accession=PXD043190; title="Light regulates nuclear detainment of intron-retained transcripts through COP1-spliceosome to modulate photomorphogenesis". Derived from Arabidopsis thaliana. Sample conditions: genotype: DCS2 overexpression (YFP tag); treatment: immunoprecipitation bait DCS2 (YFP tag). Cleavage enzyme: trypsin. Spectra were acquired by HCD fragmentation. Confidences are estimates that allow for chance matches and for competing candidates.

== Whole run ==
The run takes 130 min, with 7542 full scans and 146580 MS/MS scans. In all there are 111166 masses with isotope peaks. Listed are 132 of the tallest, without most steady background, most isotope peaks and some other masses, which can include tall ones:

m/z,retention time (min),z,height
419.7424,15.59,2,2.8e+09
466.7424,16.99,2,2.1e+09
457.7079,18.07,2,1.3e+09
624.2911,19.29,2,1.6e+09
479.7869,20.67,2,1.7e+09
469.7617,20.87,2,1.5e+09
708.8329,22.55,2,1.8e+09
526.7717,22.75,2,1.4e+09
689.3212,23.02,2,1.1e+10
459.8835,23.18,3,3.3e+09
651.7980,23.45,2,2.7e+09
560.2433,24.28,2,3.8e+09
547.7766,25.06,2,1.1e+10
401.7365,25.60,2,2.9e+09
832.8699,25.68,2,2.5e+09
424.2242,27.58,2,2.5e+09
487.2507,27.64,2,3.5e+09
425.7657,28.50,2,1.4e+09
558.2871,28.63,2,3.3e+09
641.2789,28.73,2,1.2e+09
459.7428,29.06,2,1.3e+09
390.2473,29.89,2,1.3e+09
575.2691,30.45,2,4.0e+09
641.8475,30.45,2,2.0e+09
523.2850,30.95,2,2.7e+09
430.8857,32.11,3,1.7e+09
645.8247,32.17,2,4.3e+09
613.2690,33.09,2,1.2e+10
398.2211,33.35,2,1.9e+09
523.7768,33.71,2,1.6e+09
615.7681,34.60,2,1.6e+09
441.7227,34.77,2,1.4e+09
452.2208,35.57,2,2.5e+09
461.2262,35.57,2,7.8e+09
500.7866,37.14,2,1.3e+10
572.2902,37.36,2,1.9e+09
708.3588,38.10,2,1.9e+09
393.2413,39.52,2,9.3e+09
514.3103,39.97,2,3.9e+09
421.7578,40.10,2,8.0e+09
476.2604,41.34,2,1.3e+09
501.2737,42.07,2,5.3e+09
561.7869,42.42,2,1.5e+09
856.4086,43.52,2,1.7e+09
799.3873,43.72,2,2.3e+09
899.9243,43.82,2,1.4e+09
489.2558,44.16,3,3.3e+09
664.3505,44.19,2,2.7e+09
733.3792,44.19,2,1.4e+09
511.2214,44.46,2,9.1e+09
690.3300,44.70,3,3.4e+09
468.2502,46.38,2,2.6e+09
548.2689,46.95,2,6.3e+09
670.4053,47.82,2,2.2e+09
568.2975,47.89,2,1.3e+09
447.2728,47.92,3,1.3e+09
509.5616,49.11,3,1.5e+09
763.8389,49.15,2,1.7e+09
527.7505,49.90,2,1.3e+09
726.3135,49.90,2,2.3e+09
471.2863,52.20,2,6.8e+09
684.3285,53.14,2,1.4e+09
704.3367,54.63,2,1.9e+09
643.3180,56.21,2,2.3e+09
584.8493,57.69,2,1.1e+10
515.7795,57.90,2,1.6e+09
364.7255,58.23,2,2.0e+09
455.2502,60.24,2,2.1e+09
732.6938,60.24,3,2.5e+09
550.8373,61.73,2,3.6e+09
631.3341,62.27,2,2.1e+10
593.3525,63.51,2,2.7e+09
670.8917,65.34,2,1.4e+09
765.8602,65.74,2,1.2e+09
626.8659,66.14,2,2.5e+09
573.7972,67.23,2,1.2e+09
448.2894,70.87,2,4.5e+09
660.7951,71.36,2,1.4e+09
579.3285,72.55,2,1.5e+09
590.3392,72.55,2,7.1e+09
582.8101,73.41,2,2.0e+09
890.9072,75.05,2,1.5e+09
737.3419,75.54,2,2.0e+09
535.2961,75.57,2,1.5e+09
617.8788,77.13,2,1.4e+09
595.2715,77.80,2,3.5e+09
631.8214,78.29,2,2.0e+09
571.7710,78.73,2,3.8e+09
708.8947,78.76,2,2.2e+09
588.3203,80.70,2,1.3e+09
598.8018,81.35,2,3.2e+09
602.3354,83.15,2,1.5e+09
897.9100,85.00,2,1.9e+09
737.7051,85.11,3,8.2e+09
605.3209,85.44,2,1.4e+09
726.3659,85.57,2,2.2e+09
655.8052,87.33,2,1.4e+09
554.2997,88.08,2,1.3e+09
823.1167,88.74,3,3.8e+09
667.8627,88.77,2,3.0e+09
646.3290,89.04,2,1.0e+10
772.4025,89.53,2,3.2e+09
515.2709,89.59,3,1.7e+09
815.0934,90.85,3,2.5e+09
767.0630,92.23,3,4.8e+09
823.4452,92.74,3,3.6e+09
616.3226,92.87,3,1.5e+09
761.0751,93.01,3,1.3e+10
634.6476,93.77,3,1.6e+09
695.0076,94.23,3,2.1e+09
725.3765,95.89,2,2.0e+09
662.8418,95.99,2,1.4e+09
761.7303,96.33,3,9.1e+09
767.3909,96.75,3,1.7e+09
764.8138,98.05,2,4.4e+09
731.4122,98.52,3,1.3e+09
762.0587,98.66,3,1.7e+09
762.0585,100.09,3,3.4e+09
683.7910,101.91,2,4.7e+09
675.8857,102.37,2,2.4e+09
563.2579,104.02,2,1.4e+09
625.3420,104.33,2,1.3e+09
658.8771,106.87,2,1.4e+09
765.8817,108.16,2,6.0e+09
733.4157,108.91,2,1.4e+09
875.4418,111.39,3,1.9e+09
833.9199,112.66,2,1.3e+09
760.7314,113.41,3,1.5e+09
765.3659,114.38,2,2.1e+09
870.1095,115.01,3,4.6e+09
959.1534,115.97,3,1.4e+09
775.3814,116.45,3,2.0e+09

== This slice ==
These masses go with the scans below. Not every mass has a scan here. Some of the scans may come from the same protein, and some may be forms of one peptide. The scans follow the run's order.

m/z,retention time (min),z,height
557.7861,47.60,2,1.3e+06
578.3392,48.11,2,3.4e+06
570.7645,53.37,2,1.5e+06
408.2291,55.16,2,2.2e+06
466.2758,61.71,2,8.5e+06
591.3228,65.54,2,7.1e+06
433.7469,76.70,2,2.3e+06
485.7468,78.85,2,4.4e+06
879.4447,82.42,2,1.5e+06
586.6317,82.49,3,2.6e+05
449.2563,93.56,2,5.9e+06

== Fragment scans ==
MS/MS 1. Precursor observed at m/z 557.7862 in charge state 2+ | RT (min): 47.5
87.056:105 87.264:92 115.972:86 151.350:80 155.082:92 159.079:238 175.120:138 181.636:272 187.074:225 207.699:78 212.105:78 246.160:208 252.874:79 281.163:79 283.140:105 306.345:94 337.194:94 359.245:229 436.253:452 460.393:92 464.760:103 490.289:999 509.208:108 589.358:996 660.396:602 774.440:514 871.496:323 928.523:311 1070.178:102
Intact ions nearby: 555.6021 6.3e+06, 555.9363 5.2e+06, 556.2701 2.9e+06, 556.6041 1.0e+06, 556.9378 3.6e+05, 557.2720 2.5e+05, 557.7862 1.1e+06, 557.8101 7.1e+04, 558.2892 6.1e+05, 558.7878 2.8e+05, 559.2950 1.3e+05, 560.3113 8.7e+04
Ranking:
1. DAGPNAVMIAR	99%
Protein: Diphosphomevalonate decarboxylase MVD1, peroxisomal (MVD1, O23722)
Fragment matches: 490.289 y4 | 589.358 y5 | 660.396 y6 | 774.440 y7 | 436.253 y8^2+ | 871.496 y8 | 928.523 y9 | 159.079 a2 | 359.245 y3 | 187.074 b2 | 246.160 y2 | 175.120 y1 | 509.208 b6-NH3 | 87.056 N immonium | 464.760 y9^2+ | 155.082 internal GP | 212.105 internal PN

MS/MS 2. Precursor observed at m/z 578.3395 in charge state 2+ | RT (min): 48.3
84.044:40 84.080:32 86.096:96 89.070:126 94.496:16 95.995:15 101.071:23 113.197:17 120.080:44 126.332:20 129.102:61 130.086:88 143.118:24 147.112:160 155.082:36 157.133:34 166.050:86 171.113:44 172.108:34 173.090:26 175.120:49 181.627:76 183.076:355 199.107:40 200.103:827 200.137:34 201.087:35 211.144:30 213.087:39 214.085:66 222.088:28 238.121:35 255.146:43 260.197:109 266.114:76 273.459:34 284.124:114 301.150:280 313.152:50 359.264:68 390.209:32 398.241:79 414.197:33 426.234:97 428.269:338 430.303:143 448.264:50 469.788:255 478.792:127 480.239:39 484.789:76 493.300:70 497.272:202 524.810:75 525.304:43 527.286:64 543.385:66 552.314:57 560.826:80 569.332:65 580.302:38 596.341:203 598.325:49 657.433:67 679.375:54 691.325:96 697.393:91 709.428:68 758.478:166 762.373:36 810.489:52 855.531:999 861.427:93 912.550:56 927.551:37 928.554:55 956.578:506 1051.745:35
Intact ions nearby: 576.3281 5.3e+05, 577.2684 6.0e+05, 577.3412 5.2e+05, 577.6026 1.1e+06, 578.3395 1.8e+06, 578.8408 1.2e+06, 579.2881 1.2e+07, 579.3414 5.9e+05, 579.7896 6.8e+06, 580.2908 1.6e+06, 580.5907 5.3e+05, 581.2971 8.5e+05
Ranking:
1. AQTPTNIAVIK	99%
Protein: Diphosphomevalonate decarboxylase MVD1, peroxisomal (MVD1, O23722) (or a close relative)
Fragment matches: 855.531 y8 | 200.103 b2 | 956.578 y9 | 183.076 b2-NH3 | 428.269 y8^2+ | 301.150 b3 | 469.788 y9-H2O^2+ | 596.341 internal PTNIAV | 497.272 internal PTNIA | 758.478 y7 | 147.112 y1 | 430.303 y4 | 478.792 y9^2+ | 284.124 b3-NH3 | 260.197 y2 | 426.234 internal PTNI | 86.096 L/I immonium | 130.086 y1-NH3 | 398.241 internal NIAV | 359.264 y3 | 657.433 y6 | 543.385 y5 | 569.332 parent-H2O^2+ | 129.102 y1-H2O | 313.152 internal PTN | 171.113 internal AV | 84.044 Q-NH3 immonium | 199.107 internal TP | 172.108 a2 | 414.197 internal TPTN | 84.080 K-NH3 immonium | 143.118 internal AV-CO | 101.071 Q immonium

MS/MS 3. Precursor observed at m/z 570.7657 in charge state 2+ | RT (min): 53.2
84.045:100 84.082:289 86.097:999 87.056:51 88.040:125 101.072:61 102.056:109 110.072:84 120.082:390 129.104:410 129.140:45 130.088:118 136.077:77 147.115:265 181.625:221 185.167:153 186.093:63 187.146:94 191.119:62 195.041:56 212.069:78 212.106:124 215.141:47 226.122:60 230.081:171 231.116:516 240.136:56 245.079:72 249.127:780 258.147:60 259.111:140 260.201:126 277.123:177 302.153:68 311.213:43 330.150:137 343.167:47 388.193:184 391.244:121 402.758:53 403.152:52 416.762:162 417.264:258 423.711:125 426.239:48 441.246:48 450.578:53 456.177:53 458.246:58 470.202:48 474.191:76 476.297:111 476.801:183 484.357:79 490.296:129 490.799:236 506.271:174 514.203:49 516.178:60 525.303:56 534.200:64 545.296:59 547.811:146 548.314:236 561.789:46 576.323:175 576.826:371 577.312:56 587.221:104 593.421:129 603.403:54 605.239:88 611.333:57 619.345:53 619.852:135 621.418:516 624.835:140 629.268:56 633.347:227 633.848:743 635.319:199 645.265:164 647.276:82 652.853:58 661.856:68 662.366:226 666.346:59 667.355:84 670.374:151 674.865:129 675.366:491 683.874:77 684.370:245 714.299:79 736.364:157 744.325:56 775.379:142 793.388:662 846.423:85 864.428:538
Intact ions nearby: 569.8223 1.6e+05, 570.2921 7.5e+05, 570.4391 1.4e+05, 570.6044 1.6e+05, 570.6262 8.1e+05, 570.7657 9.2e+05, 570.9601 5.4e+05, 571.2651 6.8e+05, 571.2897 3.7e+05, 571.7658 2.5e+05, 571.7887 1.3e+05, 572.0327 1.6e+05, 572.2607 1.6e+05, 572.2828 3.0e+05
Ranking:
1. EFAGTEDMIK	99%
Protein: Leucine aminopeptidase (LKHA4, Q9FY49)
Fragment matches: 86.097 L/I immonium | 249.127 a2 | 793.388 y7 | 864.428 y8 | 129.104 y1-H2O | 120.082 F immonium | 84.082 K-NH3 immonium | 147.115 y1 | 635.319 y5 | 388.193 y7-H2O^2+ | 277.123 b2 | 506.271 y4 | 736.364 y6 | 775.379 y7-H2O | 259.111 b2-H2O | 330.150 b3-H2O | 260.201 y2 | 88.040 D immonium | 423.711 y8-H2O^2+ | 391.244 y3 | 130.088 y1-NH3 | 102.056 a1 | 84.045 E-H2O immonium | 846.423 y8-H2O | 403.152 internal GTED

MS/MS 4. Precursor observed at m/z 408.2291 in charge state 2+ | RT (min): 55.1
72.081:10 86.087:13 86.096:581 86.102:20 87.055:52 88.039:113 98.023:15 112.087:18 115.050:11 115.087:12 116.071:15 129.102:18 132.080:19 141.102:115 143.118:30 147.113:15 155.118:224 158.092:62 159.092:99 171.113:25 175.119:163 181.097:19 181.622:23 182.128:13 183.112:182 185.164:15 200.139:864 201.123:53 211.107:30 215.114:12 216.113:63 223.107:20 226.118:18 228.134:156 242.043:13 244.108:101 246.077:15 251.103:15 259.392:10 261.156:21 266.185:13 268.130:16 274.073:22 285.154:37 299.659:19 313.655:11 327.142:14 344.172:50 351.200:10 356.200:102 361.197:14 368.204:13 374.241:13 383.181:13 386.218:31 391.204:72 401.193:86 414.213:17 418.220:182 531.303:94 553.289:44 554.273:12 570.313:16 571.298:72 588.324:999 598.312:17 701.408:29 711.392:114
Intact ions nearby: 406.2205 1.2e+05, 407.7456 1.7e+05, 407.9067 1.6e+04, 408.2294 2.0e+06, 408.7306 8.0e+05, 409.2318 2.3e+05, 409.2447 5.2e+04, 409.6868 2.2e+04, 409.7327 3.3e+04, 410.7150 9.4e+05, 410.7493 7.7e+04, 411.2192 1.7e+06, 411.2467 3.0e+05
Ranking:
1. NIGIGWR	99%
Protein: Leucine aminopeptidase (LKHA4, Q9FY49)
Fragment matches: 588.324 y5 | 200.139 a2 | 86.096 L/I immonium | 418.220 y3 | 175.119 y1 | 228.134 b2 | 244.108 internal GW | 159.092 W immonium | 531.303 y4 | 401.193 y3-NH3 | 571.298 y5-NH3 | 216.113 internal GW-CO | 158.092 y1-NH3 | 87.055 a1 | 344.172 y2-NH3 | 285.154 b3 | 211.107 b2-NH3 | 143.118 internal IG-CO | 701.408 y6 | 171.113 internal IG | 112.087 R-NH3 immonium | 414.213 internal GIGW | 268.130 b3-NH3 | 361.197 y2

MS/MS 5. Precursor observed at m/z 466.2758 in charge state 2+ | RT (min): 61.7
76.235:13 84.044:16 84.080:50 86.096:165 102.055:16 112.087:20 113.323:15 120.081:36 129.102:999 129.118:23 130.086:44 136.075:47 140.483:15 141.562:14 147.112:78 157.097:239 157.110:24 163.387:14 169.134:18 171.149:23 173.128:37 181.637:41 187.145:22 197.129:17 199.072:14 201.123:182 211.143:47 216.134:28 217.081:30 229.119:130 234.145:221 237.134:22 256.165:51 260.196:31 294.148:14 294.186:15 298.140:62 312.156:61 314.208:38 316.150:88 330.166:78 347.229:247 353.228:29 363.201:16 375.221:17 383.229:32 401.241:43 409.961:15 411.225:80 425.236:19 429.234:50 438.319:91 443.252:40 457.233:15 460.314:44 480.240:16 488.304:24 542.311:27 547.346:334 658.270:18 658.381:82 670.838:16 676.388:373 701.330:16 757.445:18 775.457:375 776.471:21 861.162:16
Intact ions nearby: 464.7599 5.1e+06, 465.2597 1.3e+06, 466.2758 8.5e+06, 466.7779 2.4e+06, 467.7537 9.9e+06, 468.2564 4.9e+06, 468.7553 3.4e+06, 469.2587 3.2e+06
Ranking:
1. GVVESILSK	99%
Protein: Leucine aminopeptidase (LKHA4, Q9FY49)
Fragment matches: 129.102 a2 | 775.457 y7 | 676.388 y6 | 547.346 y5 | 347.229 y3 | 157.097 b2 | 234.145 y2 | 201.123 internal SI | 86.096 L/I immonium | 229.119 internal VE | 316.150 internal VES | 658.381 y6-H2O | 330.166 internal ESI | 147.112 y1 | 298.140 internal VES-H2O | 312.156 internal ESI-H2O | 256.165 b3 | 429.234 internal VESI | 84.080 K-NH3 immonium | 460.314 y4 | 130.086 y1-NH3 | 401.241 internal SILS | 443.252 internal ESIL | 314.208 internal SIL | 173.128 internal SI-CO | 217.081 internal ES | 216.134 y2-H2O | 757.445 y7-H2O | 84.044 E-H2O immonium | 102.055 E immonium | 199.072 internal ES-H2O

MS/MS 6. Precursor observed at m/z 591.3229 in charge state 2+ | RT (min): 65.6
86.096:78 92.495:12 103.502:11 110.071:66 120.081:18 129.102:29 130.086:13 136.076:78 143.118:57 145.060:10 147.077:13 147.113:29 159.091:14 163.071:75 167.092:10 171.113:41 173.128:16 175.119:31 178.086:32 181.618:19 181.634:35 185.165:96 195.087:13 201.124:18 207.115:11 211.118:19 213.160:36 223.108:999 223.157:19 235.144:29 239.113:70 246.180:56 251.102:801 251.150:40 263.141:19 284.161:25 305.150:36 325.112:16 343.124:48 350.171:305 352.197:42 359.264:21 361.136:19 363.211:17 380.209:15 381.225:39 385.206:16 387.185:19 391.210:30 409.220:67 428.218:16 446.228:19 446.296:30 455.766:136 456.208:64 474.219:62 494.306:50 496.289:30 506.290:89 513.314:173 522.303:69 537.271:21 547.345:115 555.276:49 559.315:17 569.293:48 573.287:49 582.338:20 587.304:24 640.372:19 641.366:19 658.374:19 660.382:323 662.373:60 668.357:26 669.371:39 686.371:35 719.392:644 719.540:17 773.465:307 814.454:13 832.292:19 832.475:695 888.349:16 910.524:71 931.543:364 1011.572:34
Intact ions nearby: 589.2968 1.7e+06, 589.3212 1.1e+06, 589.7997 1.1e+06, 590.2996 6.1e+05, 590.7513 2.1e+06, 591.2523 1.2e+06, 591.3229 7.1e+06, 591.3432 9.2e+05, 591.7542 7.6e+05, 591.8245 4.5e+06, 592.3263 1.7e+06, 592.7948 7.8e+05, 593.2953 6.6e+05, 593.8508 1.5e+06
Ranking:
1. SYVLGDTSIVK	99%
Protein: Diphosphomevalonate decarboxylase MVD1, peroxisomal (MVD1, O23722)
Fragment matches: 223.108 a2 | 251.102 b2 | 832.475 y8 | 719.392 y7 | 931.543 y9 | 350.171 b3 | 547.345 y5 | 185.165 internal VL-CO | 136.076 Y immonium | 86.096 L/I immonium | 662.373 y6 | 143.118 internal LG-CO | 246.180 y2 | 171.113 internal LG | 213.160 internal VL | 446.296 y4 | 147.113 y1 | 235.144 internal YV-CO | 129.102 y1-H2O | 359.264 y3 | 361.136 internal GDTS | 387.185 internal LGDT | 263.141 internal YV | 201.124 internal SI | 173.128 internal SI-CO | 385.206 internal VLGD | 130.086 y1-NH3

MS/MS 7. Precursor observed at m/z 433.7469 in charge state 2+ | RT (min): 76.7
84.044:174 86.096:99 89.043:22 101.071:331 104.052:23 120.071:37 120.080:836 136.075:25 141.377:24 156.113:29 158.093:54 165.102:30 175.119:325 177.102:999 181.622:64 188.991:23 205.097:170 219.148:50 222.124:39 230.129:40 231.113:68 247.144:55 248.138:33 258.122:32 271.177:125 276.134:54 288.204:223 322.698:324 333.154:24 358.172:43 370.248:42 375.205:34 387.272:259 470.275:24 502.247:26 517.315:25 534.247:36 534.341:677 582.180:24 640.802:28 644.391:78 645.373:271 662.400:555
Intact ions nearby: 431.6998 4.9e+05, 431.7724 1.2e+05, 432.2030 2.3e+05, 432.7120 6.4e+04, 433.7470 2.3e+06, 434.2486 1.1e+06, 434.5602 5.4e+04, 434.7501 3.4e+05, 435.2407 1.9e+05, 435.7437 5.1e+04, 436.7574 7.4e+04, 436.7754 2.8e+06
Ranking:
1. GFQFVLR	99%
Protein: Leucine aminopeptidase (LKHA4, Q9FY49)
Fragment matches: 177.102 a2 | 120.080 F immonium | 534.341 y4 | 662.400 y5 | 101.071 Q immonium | 175.119 y1 | 645.373 y5-NH3 | 387.272 y3 | 288.204 y2 | 84.044 Q-NH3 immonium | 205.097 b2 | 271.177 y2-NH3 | 86.096 L/I immonium | 247.144 internal FV | 276.134 internal FQ | 158.093 y1-NH3 | 219.148 internal FV-CO | 370.248 y3-NH3 | 375.205 internal QFV | 248.138 internal FQ-CO | 517.315 y4-NH3 | 333.154 b3

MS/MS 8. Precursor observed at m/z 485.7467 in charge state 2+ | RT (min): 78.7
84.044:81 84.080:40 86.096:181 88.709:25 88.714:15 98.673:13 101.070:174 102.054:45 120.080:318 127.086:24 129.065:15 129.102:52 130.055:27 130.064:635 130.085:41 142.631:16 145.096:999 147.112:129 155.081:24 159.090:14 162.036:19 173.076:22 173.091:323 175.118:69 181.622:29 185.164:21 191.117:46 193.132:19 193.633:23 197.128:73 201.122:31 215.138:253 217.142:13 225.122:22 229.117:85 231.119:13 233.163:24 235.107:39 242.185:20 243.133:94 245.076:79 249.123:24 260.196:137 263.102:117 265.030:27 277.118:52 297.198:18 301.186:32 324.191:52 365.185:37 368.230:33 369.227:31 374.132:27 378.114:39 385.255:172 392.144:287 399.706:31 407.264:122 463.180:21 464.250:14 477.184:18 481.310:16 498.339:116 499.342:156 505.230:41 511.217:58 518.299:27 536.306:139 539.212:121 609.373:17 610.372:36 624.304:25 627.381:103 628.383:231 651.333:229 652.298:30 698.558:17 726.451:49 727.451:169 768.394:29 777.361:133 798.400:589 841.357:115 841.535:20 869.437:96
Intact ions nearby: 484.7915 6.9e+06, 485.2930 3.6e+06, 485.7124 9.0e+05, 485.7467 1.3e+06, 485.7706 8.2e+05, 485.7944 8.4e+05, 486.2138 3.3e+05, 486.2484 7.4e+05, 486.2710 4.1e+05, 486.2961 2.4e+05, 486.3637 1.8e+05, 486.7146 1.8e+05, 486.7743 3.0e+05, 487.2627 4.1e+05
Ranking:
1. TAFDEFLK	99%
Protein: Leucine aminopeptidase (LKHA4, Q9FY49)
Fragment matches: 145.096 a2 | 798.400 y6 | 173.091 b2 | 120.080 F immonium | 392.144 internal FDE | 651.333 y5 | 86.096 L/I immonium | 536.306 y4 | 260.196 y2 | 147.112 y1 | 407.264 y3 | 539.212 internal FDEF | 263.102 internal FD | 869.437 y7 | 84.044 E-H2O immonium | 245.076 internal DE | 277.118 internal EF | 129.102 y1-H2O | 102.054 E immonium | 505.230 internal DEFL | 130.085 y1-NH3 | 84.080 K-NH3 immonium | 235.107 internal FD-CO | 399.706 y6^2+ | 374.132 internal FDE-H2O | 518.299 y4-H2O | 249.123 internal EF-CO | 155.081 b2-H2O | 463.180 internal AFDE | 242.185 y2-H2O
Looks chimeric with: ELVELPLR (2+, m/z 484.79): 175.118 y1 | 243.133 b2 | 385.255 y3 | 498.339 y4 | 627.381 y5 | 726.451 y6

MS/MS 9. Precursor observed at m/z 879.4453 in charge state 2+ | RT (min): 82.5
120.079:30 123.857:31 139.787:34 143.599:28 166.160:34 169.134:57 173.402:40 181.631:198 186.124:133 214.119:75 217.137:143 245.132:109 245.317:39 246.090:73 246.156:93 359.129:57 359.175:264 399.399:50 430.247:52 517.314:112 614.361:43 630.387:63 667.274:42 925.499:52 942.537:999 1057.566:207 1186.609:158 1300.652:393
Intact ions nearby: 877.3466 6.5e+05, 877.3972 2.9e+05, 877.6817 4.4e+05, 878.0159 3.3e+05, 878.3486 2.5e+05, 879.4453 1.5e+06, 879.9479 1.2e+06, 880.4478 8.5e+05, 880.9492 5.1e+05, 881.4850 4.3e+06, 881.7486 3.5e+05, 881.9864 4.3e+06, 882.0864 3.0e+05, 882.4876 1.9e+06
Ranking:
1. LMNVNEDPSQLSAIAR	99%
Protein: Diphosphomevalonate decarboxylase MVD1, peroxisomal (MVD1, O23722)
Fragment matches: 942.537 y9 | 1300.652 y12 | 359.175 b3 | 1057.566 y10 | 1186.609 y11 | 217.137 a2 | 186.124 internal NV-CO | 517.314 y5 | 245.132 b2 | 246.156 y2 | 214.119 internal NV | 246.090 internal MN

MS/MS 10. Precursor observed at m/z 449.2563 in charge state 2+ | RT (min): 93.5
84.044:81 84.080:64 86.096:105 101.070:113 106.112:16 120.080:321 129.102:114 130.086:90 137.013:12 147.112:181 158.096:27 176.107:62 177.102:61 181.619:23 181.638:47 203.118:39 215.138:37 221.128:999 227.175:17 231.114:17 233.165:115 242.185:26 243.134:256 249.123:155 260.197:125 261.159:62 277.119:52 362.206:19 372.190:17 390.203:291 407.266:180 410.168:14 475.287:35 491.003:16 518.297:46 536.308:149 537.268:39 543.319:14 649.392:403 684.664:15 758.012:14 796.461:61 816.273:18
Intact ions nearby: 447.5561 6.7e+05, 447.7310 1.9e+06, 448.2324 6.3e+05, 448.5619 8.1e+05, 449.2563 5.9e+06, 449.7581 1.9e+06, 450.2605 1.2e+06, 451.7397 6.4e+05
Ranking:
1. TFLEFLK	99%
Protein: Leucine aminopeptidase (LKHA4, Q9FY49)
Fragment matches: 221.128 a2 | 649.392 y5 | 120.080 F immonium | 390.203 internal FLE | 243.134 internal LE | 147.112 y1 | 407.266 y3 | 249.123 b2 | 536.308 y4 | 260.197 y2 | 233.165 internal FL-CO | 129.102 y1-H2O | 86.096 L/I immonium | 130.086 y1-NH3 | 84.044 E-H2O immonium | 84.080 K-NH3 immonium | 261.159 internal FL | 796.461 y6 | 277.119 internal EF | 518.297 y4-H2O | 537.268 internal FLEF | 215.138 internal LE-CO | 242.185 y2-H2O | 362.206 b3 | 372.190 internal FLE-H2O | 231.114 b2-H2O

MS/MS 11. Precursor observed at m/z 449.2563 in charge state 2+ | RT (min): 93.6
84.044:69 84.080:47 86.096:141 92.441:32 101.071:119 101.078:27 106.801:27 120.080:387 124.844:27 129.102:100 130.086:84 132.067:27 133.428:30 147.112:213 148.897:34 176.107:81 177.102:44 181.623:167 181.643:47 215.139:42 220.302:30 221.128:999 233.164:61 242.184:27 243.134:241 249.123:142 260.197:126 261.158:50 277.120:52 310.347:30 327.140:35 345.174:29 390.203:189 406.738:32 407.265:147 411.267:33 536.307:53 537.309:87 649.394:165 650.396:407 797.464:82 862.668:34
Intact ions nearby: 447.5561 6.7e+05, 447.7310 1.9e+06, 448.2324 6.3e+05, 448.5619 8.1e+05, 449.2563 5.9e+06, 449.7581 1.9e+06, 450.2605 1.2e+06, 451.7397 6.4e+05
The same precursor as scan 10 and at about the same time. The peaks in common include scan 10's b2, y1, y2, y3, y4 and y5.
Ranking:
1. TFLEFLK	99%
Protein: Leucine aminopeptidase (LKHA4, Q9FY49)
Fragment matches: 221.128 a2 | 120.080 F immonium | 243.134 internal LE | 147.112 y1 | 390.203 internal FLE | 649.394 y5 | 407.265 y3 | 249.123 b2 | 86.096 L/I immonium | 260.197 y2 | 129.102 y1-H2O | 130.086 y1-NH3 | 84.044 E-H2O immonium | 233.164 internal FL-CO | 536.307 y4 | 277.120 internal EF | 261.158 internal FL | 84.080 K-NH3 immonium | 215.139 internal LE-CO | 242.184 y2-H2O

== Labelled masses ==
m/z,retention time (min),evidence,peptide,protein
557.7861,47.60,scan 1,DAGPNAVMIAR,MVD1
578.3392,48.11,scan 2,AQTPTNIAVIK,MVD1 (or a close relative)
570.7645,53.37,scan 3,EFAGTEDMIK,LKHA4
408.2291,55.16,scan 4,NIGIGWR,LKHA4
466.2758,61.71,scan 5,GVVESILSK,LKHA4
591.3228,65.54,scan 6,SYVLGDTSIVK,MVD1
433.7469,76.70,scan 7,GFQFVLR,LKHA4
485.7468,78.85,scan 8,TAFDEFLK,LKHA4
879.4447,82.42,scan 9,LMNVNEDPSQLSAIAR,MVD1
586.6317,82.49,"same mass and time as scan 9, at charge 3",LMNVNEDPSQLSAIAR,MVD1
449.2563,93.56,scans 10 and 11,TFLEFLK,LKHA4

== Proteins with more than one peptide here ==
- Scans 1, 2, 6 and 9: 4 peptides of Diphosphomevalonate decarboxylase MVD1, peroxisomal (MVD1, O23722). These scans cover residues 12-22, 143-158, 310-320 and 346-356 of its 412 residues. 1 of the peptides could also come from a close relative.
- Scans 3, 4, 5, 7, 8, 10 and 11: 6 peptides of Leucine aminopeptidase (LKHA4, Q9FY49). These scans cover residues 247-256, 355-361, 400-406, 414-421, 436-442 and 606-614 of its 616 residues.